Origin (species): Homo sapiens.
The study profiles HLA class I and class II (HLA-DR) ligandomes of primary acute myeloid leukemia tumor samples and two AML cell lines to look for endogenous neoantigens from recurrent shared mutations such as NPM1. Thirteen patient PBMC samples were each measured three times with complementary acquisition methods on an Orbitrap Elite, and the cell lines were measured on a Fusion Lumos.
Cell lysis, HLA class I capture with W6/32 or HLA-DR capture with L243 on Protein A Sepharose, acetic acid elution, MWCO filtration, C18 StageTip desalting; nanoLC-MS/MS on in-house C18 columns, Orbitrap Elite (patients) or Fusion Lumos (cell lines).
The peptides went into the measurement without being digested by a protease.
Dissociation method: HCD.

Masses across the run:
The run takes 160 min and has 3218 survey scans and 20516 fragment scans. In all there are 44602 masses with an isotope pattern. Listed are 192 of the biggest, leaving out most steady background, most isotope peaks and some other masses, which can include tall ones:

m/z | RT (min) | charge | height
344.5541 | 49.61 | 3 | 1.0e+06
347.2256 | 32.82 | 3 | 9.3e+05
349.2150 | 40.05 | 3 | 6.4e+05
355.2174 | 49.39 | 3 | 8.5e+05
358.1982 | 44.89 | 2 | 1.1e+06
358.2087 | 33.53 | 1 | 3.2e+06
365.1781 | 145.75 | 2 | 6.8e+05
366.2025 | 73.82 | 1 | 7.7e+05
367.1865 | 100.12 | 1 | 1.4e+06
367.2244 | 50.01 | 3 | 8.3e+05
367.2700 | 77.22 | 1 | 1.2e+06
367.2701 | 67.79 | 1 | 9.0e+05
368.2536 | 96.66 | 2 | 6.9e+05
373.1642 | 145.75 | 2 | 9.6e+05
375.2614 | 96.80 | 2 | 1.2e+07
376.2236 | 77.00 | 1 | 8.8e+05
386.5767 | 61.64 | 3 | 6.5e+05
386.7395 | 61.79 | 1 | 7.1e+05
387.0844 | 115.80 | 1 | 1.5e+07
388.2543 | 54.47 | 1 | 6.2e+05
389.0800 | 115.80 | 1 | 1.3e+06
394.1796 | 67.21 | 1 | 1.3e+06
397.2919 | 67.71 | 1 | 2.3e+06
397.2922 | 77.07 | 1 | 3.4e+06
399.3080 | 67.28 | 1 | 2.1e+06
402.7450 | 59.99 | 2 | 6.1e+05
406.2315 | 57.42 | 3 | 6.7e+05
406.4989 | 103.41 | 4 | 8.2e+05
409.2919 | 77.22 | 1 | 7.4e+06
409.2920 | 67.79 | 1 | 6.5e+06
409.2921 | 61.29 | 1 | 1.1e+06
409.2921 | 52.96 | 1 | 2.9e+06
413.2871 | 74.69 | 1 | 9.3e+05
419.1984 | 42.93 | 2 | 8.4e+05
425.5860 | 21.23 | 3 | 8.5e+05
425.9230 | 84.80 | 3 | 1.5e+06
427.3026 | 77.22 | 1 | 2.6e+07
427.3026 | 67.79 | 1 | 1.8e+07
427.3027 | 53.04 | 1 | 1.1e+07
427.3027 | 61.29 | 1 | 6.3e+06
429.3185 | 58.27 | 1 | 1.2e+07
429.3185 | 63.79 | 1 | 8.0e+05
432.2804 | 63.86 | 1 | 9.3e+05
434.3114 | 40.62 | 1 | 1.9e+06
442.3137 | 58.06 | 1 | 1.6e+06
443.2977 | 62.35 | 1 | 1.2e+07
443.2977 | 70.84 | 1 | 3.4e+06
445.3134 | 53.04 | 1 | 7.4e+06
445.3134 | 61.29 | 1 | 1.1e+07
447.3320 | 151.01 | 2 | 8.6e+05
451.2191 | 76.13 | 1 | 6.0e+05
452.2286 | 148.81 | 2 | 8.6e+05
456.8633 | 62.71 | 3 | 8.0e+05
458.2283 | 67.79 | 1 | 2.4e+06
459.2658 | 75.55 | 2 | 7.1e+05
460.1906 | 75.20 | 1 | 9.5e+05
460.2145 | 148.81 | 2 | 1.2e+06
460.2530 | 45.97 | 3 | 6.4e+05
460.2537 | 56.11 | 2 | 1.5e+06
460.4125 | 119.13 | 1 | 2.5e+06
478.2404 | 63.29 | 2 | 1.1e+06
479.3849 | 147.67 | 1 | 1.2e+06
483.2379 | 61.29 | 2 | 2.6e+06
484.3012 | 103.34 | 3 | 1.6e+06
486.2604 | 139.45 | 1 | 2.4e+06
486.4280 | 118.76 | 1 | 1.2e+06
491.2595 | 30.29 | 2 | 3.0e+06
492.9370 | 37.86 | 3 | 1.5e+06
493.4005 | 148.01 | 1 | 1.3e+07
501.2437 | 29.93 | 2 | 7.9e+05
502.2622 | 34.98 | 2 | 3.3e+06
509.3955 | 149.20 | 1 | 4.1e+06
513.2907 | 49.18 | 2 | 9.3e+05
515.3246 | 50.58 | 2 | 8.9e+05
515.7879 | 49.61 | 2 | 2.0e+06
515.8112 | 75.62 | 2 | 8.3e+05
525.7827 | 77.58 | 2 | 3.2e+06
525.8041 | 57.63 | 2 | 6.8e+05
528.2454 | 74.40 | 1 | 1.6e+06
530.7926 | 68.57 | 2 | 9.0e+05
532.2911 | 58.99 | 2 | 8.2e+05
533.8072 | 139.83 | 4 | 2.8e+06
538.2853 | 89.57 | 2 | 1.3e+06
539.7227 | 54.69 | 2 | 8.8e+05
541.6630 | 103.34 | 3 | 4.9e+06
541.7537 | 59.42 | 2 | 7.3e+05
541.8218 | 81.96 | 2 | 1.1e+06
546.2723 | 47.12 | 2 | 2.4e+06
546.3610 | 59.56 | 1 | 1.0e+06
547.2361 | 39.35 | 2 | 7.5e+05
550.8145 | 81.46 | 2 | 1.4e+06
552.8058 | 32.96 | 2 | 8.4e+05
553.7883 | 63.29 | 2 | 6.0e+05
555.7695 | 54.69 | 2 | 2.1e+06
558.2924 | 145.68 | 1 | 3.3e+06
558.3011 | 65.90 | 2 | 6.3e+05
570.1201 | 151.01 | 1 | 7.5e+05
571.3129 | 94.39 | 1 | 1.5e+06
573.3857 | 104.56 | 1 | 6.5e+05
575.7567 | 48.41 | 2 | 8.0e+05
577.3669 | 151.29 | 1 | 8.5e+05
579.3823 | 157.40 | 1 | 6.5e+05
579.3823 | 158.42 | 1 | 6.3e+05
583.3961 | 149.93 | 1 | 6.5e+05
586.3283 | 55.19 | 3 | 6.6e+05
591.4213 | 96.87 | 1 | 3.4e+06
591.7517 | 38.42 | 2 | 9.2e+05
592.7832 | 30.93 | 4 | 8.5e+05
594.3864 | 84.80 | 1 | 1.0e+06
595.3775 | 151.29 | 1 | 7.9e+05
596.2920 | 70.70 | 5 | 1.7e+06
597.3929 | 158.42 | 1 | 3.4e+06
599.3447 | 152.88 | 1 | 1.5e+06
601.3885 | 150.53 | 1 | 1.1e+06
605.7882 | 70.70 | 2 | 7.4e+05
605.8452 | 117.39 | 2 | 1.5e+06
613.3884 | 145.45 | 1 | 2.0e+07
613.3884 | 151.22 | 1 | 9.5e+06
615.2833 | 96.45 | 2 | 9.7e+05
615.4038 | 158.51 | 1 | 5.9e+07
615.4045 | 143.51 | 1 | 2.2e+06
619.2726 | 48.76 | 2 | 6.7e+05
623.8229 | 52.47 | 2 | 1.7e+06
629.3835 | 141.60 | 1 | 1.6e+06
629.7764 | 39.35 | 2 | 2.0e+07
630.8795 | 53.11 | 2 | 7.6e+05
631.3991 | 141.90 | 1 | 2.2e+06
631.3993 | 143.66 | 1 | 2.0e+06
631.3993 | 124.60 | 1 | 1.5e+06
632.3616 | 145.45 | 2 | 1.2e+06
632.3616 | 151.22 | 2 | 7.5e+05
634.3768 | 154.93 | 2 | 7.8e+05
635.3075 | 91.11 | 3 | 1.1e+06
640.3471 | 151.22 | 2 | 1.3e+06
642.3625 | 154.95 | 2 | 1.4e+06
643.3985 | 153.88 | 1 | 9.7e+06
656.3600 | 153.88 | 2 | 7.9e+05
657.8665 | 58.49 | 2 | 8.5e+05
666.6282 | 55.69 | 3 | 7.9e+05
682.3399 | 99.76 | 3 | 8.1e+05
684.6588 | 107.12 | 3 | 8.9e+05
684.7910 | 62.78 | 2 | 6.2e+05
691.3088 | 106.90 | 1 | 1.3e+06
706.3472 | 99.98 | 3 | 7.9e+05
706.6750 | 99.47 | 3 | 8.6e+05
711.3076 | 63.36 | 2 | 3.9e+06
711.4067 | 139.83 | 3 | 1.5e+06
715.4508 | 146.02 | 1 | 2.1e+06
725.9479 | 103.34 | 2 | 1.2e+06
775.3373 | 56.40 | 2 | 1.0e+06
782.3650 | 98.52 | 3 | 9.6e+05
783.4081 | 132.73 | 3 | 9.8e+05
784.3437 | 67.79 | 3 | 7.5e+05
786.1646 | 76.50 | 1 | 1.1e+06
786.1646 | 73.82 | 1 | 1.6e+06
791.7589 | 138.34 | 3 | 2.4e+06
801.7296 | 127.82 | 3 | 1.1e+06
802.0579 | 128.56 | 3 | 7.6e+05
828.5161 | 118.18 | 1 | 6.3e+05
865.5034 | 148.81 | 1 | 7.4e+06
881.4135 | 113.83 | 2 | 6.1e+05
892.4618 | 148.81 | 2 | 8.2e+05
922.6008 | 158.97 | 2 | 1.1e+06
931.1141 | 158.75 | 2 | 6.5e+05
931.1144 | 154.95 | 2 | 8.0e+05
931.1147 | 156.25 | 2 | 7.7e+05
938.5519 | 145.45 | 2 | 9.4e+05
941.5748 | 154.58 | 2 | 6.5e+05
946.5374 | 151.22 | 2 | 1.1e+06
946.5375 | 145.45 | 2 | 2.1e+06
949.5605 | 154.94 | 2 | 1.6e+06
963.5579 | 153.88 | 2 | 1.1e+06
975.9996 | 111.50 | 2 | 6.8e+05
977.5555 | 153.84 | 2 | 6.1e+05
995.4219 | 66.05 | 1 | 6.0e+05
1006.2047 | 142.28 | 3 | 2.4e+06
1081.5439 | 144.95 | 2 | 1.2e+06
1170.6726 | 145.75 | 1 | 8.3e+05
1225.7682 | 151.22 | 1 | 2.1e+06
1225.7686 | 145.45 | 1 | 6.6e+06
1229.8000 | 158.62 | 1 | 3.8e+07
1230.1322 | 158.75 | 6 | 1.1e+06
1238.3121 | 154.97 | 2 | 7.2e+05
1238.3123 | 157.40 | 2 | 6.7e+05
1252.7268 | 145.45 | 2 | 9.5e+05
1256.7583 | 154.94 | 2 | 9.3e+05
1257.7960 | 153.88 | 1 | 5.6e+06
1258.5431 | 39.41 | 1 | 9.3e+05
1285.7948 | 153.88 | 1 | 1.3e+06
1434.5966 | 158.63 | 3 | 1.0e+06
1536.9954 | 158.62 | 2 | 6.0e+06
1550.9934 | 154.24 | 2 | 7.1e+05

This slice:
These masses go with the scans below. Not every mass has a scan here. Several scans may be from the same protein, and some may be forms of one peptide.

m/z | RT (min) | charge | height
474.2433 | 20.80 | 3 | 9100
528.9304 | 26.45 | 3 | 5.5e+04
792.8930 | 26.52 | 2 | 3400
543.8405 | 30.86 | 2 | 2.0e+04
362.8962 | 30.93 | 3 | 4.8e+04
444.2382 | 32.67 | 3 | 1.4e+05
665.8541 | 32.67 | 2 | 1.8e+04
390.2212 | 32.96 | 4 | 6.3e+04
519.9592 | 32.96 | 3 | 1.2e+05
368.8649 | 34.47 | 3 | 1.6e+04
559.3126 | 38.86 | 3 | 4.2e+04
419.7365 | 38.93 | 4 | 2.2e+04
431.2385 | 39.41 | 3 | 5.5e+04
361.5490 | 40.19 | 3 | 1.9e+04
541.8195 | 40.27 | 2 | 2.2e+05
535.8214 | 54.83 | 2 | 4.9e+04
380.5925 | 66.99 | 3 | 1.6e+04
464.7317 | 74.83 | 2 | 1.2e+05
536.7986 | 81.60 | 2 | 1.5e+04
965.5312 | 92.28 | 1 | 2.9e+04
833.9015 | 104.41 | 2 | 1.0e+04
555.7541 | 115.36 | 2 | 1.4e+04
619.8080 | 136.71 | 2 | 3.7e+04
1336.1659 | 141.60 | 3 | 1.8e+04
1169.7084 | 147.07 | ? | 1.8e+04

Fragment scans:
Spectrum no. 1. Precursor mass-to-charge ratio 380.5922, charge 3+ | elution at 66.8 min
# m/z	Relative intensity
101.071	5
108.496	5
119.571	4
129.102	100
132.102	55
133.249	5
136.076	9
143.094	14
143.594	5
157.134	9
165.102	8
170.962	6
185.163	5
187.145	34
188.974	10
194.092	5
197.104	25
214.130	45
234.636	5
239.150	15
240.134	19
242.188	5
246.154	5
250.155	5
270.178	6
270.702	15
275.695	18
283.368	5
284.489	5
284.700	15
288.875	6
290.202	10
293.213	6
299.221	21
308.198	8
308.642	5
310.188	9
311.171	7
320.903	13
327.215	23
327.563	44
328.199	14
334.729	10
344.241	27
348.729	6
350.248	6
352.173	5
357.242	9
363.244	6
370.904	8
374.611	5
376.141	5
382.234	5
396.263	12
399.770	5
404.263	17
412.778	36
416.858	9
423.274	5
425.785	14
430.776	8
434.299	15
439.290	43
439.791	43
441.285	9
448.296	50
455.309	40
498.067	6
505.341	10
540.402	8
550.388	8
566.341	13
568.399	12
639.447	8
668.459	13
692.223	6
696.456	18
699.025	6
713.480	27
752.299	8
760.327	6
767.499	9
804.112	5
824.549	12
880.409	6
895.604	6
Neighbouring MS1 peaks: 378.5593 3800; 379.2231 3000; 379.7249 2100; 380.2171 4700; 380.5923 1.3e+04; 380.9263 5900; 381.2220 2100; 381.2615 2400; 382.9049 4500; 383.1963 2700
Fragment ions: y1 (132.102), b2 (214.130), b3 (327.215), b4 (455.309), b5 (568.399), b5²⁺ (284.700), b6 (696.456), b6²⁺ (348.729), b7 (824.549), b7²⁺ (412.778), b8²⁺ (448.296), b2-NH3 (197.104), b3-NH3 (310.188), b5-H2O (550.388), b5-H2O²⁺ (275.695), b7-NH3²⁺ (404.263), b8-H2O²⁺ (439.290), a3 (299.221), a5 (540.402), a6 (668.459), internal-IK (242.188), internal-QKA (328.199), internal-LQKA (441.285), immonium Q (101.071), b8-H2O²⁺ iso1 (439.791)
Peptide candidates: {"GRIKLQKALL": "99%"}
From: Protein AATF (AATF, Q9NY61)

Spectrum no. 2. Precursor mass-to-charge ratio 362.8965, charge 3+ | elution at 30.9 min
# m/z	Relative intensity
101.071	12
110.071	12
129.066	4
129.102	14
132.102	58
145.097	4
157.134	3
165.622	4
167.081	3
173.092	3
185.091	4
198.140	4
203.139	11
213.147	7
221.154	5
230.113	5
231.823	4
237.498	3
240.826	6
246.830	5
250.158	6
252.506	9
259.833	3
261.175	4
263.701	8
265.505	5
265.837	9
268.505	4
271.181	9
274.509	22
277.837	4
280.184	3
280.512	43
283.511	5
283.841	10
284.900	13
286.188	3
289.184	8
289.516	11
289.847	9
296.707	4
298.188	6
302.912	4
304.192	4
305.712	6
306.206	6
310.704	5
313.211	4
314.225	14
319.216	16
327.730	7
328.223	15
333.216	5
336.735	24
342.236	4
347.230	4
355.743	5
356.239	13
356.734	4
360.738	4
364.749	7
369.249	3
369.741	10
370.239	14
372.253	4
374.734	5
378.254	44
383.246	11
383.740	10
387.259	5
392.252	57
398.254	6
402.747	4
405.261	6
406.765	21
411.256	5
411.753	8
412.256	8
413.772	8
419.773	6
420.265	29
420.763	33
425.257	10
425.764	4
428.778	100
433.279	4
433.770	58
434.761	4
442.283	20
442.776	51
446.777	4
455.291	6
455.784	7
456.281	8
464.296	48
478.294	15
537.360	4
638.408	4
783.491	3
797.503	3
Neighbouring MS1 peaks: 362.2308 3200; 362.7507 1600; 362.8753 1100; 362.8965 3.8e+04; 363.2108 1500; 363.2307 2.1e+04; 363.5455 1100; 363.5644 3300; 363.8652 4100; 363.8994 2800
Fragment ions: y1 (132.102), y2 (203.139), b2 (313.211), b3²⁺ (221.154), b5²⁺ (328.223), b6 (783.491), b6²⁺ (392.252), b7²⁺ (442.776), b8²⁺ (478.294), b4-NH3 (537.360), b5-NH3 (638.408), b5-H2O²⁺ (319.216), b6-H2O²⁺ (383.246), b6-NH3²⁺ (383.740), b7-H2O²⁺ (433.770), immonium Q (101.071)
Peptide candidates: {"RRKITQTAL": "99%"}
From: Lysophosphatidylcholine acyltransferase 2 (LPCAT2, Q7L5N7)

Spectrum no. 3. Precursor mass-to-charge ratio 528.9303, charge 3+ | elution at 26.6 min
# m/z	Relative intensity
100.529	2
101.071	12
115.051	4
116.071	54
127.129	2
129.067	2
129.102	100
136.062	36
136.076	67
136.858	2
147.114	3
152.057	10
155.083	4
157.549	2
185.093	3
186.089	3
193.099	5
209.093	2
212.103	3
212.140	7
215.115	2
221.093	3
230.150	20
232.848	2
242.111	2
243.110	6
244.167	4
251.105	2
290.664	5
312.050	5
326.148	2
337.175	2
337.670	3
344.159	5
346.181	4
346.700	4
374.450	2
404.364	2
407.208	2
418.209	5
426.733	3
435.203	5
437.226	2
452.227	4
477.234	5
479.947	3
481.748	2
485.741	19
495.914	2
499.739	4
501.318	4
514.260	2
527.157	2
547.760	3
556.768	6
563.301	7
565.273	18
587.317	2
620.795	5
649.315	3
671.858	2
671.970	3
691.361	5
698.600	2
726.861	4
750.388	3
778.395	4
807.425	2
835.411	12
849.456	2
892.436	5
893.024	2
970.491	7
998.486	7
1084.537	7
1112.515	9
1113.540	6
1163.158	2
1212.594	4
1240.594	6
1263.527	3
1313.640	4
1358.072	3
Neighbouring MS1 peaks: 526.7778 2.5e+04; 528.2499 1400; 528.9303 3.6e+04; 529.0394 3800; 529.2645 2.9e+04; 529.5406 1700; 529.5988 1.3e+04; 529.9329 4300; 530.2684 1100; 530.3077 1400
Fragment ions: y1 (116.071), y2 (244.167), y6 (587.317), y7 (750.388), b3 (435.203), b4 (563.301), b5 (691.361), b5²⁺ (346.181), b6 (778.395), b7 (835.411), b7²⁺ (418.209), b8 (998.486), b8²⁺ (499.739), b10 (1112.515), b10²⁺ (556.768), b11 (1240.594), b11²⁺ (620.795), b5-H2O²⁺ (337.175), b5-NH3²⁺ (337.670), b10-H2O²⁺ (547.760), b13-NH3²⁺ (726.861), a2 (251.105), a3 (407.208), a11 (1212.594), internal-GGQ (243.110), internal-GGQT (344.159), immonium Q (101.071), immonium Y (136.076)
Peptide candidates: {"YDRKQSGYGGQTKP": "99%"}
From: Large ribosomal subunit protein eL42 (RPL36A, P83881) (or a close relative)

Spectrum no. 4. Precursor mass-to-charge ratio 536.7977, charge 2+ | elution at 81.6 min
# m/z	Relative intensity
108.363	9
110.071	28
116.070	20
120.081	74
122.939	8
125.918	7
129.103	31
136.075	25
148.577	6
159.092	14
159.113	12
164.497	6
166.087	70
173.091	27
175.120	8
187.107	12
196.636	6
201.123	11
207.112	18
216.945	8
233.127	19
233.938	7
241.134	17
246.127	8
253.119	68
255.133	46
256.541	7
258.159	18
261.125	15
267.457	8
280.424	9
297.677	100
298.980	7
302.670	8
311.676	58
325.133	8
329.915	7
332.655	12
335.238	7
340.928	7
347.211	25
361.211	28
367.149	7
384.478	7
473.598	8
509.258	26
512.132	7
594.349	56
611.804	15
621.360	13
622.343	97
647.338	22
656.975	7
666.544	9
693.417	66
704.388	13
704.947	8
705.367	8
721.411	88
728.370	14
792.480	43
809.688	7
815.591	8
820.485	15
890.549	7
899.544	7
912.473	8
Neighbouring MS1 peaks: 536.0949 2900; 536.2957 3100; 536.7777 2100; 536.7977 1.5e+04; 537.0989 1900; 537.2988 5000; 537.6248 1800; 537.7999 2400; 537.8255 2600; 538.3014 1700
Fragment ions: y1 (166.087), y2 (253.119), b4 (509.258), b4²⁺ (255.133), b5 (622.343), b5²⁺ (311.676), b6 (721.411), b6²⁺ (361.211), b7 (820.485), b4-H2O²⁺ (246.127), b5-H2O²⁺ (302.670), b6-NH3 (704.388), a5 (594.349), a6 (693.417), a7 (792.480), internal-VS-CO (159.113), internal-VS (187.107), internal-SI (201.123), immonium H (110.071), immonium F (120.081)
Peptide candidates: {"HRQSIVVSF": "90%"}
From: Vacuole membrane protein 1 (VMP1, Q96GC9)

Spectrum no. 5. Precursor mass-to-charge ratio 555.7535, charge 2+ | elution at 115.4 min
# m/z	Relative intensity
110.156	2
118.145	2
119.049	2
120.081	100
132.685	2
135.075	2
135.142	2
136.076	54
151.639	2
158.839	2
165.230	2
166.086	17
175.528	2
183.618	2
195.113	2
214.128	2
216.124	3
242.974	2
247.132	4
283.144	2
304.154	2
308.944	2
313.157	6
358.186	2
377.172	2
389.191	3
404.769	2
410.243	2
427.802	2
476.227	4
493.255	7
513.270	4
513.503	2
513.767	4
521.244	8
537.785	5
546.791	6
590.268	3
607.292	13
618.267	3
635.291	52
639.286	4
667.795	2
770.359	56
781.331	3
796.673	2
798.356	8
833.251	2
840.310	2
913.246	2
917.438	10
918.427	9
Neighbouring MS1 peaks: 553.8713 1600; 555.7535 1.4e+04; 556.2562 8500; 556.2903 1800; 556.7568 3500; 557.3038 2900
Fragment ions: y1 (166.086), y2 (313.157), y3 (476.227), y4 (590.268), b2 (214.128), b4 (358.186), b5 (521.244), b6 (635.291), b7 (798.356), b6-NH3 (618.267), b7-NH3 (781.331), a5 (493.255), a6 (607.292), a7 (770.359), immonium F (120.081), immonium Y (136.076)
Peptide candidates: {"GRSGYNYFF": "99%"}
From: Phosphatidylinositol-3,5-bisphosphate 3-phosphatase MTMR14 (MTMR14, Q8NCE2)

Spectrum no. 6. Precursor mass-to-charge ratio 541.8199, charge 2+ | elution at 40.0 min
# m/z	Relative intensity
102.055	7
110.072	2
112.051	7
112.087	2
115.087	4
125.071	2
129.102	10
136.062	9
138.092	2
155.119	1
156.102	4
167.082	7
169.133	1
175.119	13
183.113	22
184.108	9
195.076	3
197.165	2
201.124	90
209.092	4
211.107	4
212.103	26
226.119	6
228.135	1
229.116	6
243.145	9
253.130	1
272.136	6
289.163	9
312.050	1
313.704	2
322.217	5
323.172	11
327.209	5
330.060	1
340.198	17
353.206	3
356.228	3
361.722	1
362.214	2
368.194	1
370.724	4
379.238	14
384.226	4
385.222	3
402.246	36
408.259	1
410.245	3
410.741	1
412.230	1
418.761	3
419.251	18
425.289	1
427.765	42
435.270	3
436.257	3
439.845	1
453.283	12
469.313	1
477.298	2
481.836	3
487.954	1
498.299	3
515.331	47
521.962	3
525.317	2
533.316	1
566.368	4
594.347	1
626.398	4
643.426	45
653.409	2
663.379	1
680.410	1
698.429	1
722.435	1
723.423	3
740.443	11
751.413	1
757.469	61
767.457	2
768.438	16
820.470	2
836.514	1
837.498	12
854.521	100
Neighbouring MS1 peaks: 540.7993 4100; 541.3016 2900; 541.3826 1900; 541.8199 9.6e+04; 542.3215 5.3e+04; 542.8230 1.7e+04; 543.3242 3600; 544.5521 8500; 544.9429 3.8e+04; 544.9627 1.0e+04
Fragment ions: y1 (175.119), y2 (289.163), y3 (402.246), y4 (515.331), y5 (643.426), y5²⁺ (322.217), y6 (757.469), y6²⁺ (379.238), y7 (854.521), y7²⁺ (427.765), y8²⁺ (477.298), b2 (229.116), y2-NH3 (272.136), y3-NH3 (385.222), y4-NH3 (498.299), y5-NH3 (626.398), y5-NH3²⁺ (313.704), y6-NH3 (740.443), y6-NH3²⁺ (370.724), y7-NH3 (837.498), y7-NH3²⁺ (419.251), b2-H2O (211.107), b6-H2O (663.379), a1 (102.055), a2 (201.124), internal-PN-CO (184.108), internal-PN (212.103), internal-IN (228.135), internal-NK (243.145), internal-PNK (340.198), internal-NKI (356.228), internal-PNKI (453.283), internal-NKII (469.313), internal-PNKII (566.368), internal-PNKIIN (680.410), immonium R-NH3 (112.087)
Peptide candidates: {"EVPNKIINR": "99%"}
From: Gamma-interferon-inducible protein 16 (IFI16, Q16666)

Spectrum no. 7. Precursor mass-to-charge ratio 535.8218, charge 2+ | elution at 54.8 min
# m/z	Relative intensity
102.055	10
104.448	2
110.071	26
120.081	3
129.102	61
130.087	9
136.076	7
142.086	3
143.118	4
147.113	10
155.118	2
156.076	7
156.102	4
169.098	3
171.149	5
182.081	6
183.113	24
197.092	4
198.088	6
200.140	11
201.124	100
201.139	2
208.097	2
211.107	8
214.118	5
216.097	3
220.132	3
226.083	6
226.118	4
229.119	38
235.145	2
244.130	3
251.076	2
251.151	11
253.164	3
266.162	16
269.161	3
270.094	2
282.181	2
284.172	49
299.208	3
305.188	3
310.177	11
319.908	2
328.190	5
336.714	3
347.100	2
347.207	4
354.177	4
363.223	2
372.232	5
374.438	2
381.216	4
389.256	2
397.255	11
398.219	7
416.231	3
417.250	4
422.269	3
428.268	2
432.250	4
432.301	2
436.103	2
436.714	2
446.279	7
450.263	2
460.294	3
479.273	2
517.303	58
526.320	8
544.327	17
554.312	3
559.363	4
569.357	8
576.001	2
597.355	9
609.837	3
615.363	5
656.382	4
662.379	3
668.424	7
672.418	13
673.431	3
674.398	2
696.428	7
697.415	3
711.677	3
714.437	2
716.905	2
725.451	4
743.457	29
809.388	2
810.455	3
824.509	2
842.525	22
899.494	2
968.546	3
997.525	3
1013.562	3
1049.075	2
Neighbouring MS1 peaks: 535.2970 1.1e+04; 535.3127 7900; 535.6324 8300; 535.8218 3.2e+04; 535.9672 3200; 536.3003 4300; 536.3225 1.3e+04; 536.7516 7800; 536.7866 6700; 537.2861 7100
Fragment ions: y1 (147.113), y2 (284.172), y3 (397.255), y4 (544.327), y5 (672.418), y5²⁺ (336.714), y6 (743.457), y6²⁺ (372.232), y7 (842.525), b2 (229.119), b3 (328.190), y1-H2O (129.102), y1-NH3 (130.087), y2-H2O (266.162), b2-H2O (211.107), b3-H2O (310.177), b4-H2O (381.216), b6-H2O (656.382), a1 (102.055), a2 (201.124), internal-AK (200.140), internal-LH (251.151), internal-VAK (299.208), internal-AKF (347.207), internal-KFL (389.256), internal-FLH (398.219), internal-VAKF (446.279), internal-AKFL (460.294), immonium H (110.071), immonium F (120.081)
Peptide candidates: {"EVVAKFLHK": "99%"}
From: Serine/threonine-protein phosphatase PP1-alpha catalytic subunit (PPP1CA, P62136) (or a close relative)

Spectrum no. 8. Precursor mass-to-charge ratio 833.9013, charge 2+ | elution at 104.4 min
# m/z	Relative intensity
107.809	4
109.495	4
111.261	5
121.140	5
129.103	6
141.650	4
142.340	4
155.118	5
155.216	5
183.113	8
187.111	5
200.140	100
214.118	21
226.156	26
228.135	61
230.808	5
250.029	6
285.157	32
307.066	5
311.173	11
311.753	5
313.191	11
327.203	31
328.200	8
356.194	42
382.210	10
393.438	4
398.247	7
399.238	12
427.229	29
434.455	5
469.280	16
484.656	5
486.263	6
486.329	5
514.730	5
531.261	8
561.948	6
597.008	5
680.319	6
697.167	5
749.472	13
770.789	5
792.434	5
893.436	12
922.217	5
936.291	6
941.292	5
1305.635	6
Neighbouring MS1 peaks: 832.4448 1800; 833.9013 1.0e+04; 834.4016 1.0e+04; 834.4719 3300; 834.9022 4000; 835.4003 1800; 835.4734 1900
Fragment ions: none
Peptide candidates: no reliable match

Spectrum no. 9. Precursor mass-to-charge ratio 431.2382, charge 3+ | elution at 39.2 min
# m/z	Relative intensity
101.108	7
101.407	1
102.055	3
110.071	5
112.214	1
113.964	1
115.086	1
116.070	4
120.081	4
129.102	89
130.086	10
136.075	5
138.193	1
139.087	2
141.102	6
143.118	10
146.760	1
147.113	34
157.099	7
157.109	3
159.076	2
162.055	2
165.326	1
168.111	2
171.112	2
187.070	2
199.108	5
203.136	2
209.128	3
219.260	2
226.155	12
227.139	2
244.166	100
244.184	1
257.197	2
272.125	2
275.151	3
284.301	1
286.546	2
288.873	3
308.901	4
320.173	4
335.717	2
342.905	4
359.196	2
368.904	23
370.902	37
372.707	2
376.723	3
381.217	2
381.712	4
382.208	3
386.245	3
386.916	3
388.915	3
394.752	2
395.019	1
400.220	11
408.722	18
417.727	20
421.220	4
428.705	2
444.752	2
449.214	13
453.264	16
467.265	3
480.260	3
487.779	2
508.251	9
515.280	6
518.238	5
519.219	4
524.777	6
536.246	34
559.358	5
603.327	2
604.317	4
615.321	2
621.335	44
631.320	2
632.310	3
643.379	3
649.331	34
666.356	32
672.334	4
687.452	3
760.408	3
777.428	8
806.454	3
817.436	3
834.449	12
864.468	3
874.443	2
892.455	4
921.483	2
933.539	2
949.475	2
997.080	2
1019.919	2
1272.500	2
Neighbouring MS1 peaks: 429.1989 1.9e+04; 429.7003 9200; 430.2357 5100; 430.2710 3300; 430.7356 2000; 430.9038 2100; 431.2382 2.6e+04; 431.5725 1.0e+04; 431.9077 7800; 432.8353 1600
Fragment ions: y1 (147.113), y2 (244.166), y3 (359.196), y5 (515.280), y6 (643.379), b2 (320.173), b3 (449.214), b4 (536.246), b5 (649.331), b6 (777.428), b7 (834.449), b7²⁺ (417.727), b8²⁺ (467.265), b9²⁺ (524.777), y1-H2O (129.102), y1-NH3 (130.086), y2-H2O (226.155), y2-NH3 (227.139), b4-H2O (518.238), b4-NH3 (519.219), b5-H2O (631.320), b5-NH3 (632.310), b6-NH3 (760.408), b7-H2O²⁺ (408.722), a3 (421.220), a4 (508.251), a5 (621.335), a7 (806.454), internal-GV (157.099), internal-GVD (272.125), internal-KGVD (400.220), immonium K (101.108), immonium E (102.055), immonium Y (136.075)
Peptide candidates: {"RYESLKGVDPK": "99%"}
From: Large ribosomal subunit protein eL29 (RPL29, P47914)

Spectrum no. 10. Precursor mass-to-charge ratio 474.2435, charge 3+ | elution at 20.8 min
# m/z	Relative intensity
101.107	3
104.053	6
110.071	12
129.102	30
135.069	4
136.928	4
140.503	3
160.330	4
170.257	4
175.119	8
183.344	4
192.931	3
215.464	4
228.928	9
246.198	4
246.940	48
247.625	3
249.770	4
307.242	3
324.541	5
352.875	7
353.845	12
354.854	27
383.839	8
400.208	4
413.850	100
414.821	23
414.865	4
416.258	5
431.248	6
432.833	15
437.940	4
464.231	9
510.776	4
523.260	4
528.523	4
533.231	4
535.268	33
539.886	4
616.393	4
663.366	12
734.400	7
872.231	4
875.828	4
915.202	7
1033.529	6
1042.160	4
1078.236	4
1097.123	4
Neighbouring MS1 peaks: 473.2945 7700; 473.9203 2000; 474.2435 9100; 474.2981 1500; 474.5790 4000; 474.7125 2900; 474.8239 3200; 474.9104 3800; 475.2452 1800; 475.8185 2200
Fragment ions: y1 (175.119), y4 (464.231), y5 (535.268), y6 (663.366), y7 (734.400), y10 (1033.529), a1 (101.107), immonium M (104.053)
Peptide candidates: {"KMQANNAKAMSAR": "99%"}
From: Large ribosomal subunit protein eL29 (RPL29, P47914)

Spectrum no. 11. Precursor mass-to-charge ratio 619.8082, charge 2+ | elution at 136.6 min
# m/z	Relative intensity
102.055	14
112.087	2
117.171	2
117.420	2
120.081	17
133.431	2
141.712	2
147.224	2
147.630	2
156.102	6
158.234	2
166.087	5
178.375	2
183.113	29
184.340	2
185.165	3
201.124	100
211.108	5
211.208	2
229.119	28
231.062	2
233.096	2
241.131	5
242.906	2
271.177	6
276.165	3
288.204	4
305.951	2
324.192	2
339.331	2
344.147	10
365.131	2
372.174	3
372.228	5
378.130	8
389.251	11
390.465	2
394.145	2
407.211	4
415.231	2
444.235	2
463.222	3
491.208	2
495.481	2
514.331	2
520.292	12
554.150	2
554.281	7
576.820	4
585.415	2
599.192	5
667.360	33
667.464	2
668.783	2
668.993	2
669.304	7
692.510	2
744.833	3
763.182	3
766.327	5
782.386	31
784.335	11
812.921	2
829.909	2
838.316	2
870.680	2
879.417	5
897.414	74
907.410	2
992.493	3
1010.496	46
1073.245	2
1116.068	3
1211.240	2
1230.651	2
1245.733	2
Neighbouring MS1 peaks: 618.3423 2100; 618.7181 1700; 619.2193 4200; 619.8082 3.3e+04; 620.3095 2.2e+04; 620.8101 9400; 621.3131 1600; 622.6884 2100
Fragment ions: y2 (288.204), y3 (389.251), y4 (520.292), y5 (667.360), y6 (782.386), y7 (897.414), y8 (1010.496), b2 (229.119), y2-NH3 (271.177), y3-NH3 (372.228), y8-H2O (992.493), b2-H2O (211.108), b3-H2O (324.192), a1 (102.055), a2 (201.124), internal-DD (231.062), internal-MT (233.096), internal-IDD (344.147), internal-DDF (378.130), internal-DFM (394.145), immonium R-NH3 (112.087), immonium F (120.081)
Peptide candidates: {"EVIDDFMTRL": "99%"}
From: Sterol 26-hydroxylase, mitochondrial (CYP27A1, Q02318)

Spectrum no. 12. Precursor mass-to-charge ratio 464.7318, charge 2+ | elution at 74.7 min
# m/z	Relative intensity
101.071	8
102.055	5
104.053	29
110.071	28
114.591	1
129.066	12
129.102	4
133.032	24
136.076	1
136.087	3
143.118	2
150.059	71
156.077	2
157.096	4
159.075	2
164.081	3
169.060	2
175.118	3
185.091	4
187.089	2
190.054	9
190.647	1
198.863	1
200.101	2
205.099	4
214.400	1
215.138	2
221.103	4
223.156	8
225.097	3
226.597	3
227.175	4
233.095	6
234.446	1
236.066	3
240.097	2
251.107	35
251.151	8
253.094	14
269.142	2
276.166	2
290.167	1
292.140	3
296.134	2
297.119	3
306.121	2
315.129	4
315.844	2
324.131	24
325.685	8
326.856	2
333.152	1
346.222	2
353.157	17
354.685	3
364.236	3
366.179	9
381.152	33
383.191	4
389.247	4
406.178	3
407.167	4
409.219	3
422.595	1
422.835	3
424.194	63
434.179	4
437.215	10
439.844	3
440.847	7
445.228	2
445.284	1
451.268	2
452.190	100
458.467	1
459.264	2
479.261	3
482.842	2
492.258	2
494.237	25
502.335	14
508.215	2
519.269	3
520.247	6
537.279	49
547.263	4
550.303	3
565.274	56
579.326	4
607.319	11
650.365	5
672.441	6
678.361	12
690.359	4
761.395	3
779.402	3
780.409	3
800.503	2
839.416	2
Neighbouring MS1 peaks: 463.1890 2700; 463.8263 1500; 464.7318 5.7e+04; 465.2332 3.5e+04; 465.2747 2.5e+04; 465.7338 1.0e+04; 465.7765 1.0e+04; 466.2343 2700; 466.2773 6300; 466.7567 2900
Fragment ions: y1 (150.059), y2 (251.107), b2 (129.066), b3 (200.101), b4 (315.129), b5 (452.190), b5²⁺ (226.597), b6 (565.274), b7 (678.361), b8 (779.402), y2-H2O (233.095), y4-H2O (459.264), y8-H2O (839.416), b4-H2O (297.119), b5-H2O (434.179), b6-H2O (547.263), b8-H2O (761.395), a2 (101.071), a5 (424.194), a6 (537.279), a7 (650.365), internal-IT (215.138), internal-HI-CO (223.156), internal-DH-CO (225.097), internal-II (227.175), internal-HI (251.151), internal-DH (253.094), internal-ADH (324.131), internal-HII (364.236), internal-DHI (366.179), internal-GADH (381.152), internal-ADHI (437.215), internal-DHII (479.261), immonium M (104.053), immonium H (110.071), b8 iso1 (780.409)
Peptide candidates: {"AGADHIITM": "50%", "GHEQILTM": "50%"}
From: Ribose-phosphate pyrophosphokinase 1 (PRPS1, P60891) (or a close relative), if the peptide is right

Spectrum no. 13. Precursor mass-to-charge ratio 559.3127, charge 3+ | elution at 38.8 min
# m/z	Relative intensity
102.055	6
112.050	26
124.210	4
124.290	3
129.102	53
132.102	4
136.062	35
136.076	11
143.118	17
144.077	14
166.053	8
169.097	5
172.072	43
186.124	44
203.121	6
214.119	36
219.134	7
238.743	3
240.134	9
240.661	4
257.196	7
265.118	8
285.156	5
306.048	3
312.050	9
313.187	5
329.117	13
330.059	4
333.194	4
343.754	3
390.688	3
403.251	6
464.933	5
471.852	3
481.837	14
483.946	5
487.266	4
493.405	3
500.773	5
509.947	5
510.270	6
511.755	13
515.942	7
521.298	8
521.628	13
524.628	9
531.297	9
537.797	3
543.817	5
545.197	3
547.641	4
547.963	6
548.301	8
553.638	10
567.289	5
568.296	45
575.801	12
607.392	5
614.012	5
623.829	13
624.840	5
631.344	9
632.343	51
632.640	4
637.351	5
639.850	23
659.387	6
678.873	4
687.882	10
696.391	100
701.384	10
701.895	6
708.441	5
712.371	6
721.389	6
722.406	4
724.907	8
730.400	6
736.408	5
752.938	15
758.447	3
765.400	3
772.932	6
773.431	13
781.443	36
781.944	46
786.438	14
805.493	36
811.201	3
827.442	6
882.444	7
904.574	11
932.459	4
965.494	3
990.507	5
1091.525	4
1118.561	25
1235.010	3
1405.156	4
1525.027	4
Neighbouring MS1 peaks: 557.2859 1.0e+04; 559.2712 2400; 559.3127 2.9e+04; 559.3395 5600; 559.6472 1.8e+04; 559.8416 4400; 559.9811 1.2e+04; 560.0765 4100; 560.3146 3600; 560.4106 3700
Fragment ions: y1 (132.102), y2 (219.134), y9²⁺ (568.296), y10²⁺ (632.343), y11²⁺ (696.391), y12²⁺ (752.938), y13²⁺ (781.443), y13³⁺ (521.298), b2 (172.072), b3 (285.156), y9-NH3 (1118.561), y10-NH3²⁺ (623.829), y11-NH3²⁺ (687.882), a2 (144.077), parent-NH3³⁺ (553.638), immonium E (102.055), immonium Y (136.076), y13³⁺ iso1 (521.628), y13²⁺ iso1 (781.944)
Peptide candidates: {"NGIKKPRSQRYESL": "99%"}
From: Large ribosomal subunit protein eL29 (RPL29, P47914)

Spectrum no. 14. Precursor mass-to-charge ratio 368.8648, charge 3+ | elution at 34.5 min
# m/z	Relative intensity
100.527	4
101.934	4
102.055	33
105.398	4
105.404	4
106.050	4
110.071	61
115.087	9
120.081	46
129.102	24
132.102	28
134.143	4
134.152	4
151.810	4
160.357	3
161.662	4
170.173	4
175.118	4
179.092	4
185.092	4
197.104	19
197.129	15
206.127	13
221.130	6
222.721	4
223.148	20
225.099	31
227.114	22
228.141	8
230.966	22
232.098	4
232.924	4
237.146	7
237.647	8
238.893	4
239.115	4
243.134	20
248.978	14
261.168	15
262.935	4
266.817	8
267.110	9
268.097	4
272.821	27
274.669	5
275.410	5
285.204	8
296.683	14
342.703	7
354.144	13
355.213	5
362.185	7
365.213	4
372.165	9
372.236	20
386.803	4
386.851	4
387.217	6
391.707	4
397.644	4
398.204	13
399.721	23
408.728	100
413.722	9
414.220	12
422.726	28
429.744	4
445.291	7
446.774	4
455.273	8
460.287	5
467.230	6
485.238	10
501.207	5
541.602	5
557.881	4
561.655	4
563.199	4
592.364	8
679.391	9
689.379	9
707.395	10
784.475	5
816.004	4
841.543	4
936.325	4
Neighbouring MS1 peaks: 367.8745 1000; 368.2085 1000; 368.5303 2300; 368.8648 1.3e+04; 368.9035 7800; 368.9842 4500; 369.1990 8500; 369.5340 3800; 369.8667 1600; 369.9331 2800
Fragment ions: y1 (132.102), y3 (398.204), y4 (485.238), b3 (372.236), b4²⁺ (237.146), b7²⁺ (422.726), y2-H2O (243.134), y4-H2O (467.230), b2-NH3 (227.114), b3-NH3 (355.213), b4-H2O (455.273), b4-H2O²⁺ (228.141), b6-H2O (689.379), b7-H2O²⁺ (413.722), internal-SHE (354.144), internal-FSH (372.165), internal-FSHE (501.207), immonium E (102.055), immonium H (110.071), immonium F (120.081)
Peptide candidates: {"SRKTFSHEL": "99%"}
From: Protein disulfide-isomerase A3 (PDIA3, P30101)

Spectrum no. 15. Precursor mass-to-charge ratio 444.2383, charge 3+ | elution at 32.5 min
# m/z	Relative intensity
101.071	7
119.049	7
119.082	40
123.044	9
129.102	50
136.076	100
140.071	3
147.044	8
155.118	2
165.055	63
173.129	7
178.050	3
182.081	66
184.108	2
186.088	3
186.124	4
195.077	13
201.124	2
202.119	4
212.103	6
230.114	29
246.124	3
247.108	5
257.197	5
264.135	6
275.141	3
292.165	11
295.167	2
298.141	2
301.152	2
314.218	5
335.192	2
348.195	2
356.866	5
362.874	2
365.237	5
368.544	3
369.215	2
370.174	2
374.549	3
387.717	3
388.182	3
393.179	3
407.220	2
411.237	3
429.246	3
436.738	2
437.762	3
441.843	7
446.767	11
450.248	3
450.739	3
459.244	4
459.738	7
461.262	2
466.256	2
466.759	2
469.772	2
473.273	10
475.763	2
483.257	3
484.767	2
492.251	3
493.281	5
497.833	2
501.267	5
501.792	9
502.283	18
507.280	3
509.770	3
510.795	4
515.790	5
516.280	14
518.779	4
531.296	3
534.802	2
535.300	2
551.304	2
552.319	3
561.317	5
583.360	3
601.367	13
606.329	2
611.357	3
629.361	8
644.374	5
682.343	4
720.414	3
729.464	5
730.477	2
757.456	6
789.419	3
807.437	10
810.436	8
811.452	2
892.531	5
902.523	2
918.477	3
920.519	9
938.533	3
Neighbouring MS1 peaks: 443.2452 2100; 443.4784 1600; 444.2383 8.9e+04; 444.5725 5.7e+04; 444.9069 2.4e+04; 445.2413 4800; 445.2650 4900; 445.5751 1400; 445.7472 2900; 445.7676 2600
Fragment ions: y1 (182.081), y2 (295.167), y6 (682.343), y7 (810.436), y8 (938.533), y8²⁺ (469.772), y9²⁺ (551.304), b2 (230.114), b3 (393.179), b9²⁺ (518.779), y8-H2O (920.519), y8-NH3²⁺ (461.262), y10-H2O²⁺ (606.329), b2-H2O (212.103), b8-H2O²⁺ (466.256), b9-H2O²⁺ (509.770), a2 (202.119), internal-GKD (301.152), internal-KKG (314.218), internal-GKDS (388.182), internal-KGKD (429.246), immonium Q (101.071), immonium Y (136.076), b8-H2O²⁺ iso1 (466.759)
Peptide candidates: {"TQYKKGKDSLY": "99%"}
From: Large ribosomal subunit protein eL42 (RPL36A, P83881) (or a close relative)

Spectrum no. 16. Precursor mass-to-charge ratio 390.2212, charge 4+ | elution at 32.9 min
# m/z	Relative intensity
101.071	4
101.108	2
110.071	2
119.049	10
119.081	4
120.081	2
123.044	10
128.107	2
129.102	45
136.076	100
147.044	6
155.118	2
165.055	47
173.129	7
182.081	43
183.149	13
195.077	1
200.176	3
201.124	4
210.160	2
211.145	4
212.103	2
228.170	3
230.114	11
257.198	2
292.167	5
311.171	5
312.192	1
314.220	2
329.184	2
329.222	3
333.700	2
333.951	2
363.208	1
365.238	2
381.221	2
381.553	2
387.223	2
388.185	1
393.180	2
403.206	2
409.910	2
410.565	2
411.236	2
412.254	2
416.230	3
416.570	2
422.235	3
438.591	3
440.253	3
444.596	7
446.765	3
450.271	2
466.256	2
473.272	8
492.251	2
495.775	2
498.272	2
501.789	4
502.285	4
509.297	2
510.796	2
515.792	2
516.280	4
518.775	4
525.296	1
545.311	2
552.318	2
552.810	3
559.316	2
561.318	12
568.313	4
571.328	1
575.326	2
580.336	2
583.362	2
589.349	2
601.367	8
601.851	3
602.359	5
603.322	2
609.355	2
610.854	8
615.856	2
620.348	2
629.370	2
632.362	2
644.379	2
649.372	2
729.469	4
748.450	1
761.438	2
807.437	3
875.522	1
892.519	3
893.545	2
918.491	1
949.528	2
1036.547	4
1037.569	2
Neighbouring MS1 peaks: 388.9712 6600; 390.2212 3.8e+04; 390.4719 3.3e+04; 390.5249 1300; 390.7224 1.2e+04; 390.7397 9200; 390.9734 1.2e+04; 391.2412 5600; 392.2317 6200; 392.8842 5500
Against scan 15, the neutral mass is about 227.16 Da heavier. Shared peaks include that scan's y1. Moved by the same mass, divided by the ion's charge: that scan's b3 to 620.348 (b5 here), b9²⁺ to 632.362 (b11²⁺ here).
Fragment ions: y1 (182.081), y10³⁺ (410.565), b2 (228.170), b3 (329.222), b5 (620.348), b6 (748.450), b11²⁺ (632.362), b2-H2O (210.160), b2-NH3 (211.145), b3-NH3 (312.192), b4-NH3 (440.253), b5-NH3 (603.322), b10-NH3²⁺ (580.336), a1 (101.108), a2 (200.176), internal-VTQ-H2O (311.171), internal-KKG (314.220), internal-VTQ (329.184), internal-GKDS (388.185), internal-TQY (393.180), internal-VTQY (492.251), immonium Q (101.071), immonium Y (136.076)
Peptide candidates: {"KVTQYKKGKDSLY": "99%"}
From: Large ribosomal subunit protein eL42 (RPL36A, P83881) (or a close relative)

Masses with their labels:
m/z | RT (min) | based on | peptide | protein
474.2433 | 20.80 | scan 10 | KMQANNAKAMSAR | RPL29
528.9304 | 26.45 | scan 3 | YDRKQSGYGGQTKP | RPL36A (or a close relative)
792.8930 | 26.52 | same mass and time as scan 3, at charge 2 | YDRKQSGYGGQTKP | RPL36A (or a close relative)
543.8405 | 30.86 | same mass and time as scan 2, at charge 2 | RRKITQTAL | LPCAT2
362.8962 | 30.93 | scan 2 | RRKITQTAL | LPCAT2
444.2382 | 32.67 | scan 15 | TQYKKGKDSLY | RPL36A (or a close relative)
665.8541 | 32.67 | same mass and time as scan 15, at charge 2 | TQYKKGKDSLY | RPL36A (or a close relative)
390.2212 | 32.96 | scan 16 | KVTQYKKGKDSLY | RPL36A (or a close relative)
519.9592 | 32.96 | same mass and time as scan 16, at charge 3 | KVTQYKKGKDSLY | RPL36A (or a close relative)
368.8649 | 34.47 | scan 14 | SRKTFSHEL | PDIA3
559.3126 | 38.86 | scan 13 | NGIKKPRSQRYESL | RPL29
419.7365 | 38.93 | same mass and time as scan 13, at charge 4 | NGIKKPRSQRYESL | RPL29
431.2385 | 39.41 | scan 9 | RYESLKGVDPK | RPL29
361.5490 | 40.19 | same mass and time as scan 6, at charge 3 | EVPNKIINR | IFI16
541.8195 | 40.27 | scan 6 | EVPNKIINR | IFI16
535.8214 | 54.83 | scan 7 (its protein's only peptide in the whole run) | EVVAKFLHK | PPP1CA (or a close relative) (rests on one peptide)
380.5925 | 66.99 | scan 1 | GRIKLQKALL | AATF
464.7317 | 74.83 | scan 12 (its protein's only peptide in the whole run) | AGADHIITM (uncertain) | PRPS1 (or a close relative), if the peptide is right (rests on one peptide)
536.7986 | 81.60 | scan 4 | HRQSIVVSF | VMP1
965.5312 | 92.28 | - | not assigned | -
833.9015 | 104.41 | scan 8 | not assigned | -
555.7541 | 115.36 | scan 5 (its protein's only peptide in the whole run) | GRSGYNYFF | MTMR14 (rests on one peptide)
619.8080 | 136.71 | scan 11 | EVIDDFMTRL | CYP27A1
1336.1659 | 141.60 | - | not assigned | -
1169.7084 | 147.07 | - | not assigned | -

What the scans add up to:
- Scans 3, 15 and 16: 3 peptides of Large ribosomal subunit protein eL42 (RPL36A, P83881). These scans cover residues 22-34 and 41-54 of its 106 residues. Each could also come from a close relative.
- Scans 9, 10 and 13: 3 peptides of Large ribosomal subunit protein eL29 (RPL29, P47914). These scans cover residues 19-38 and 56-68 of its 159 residues.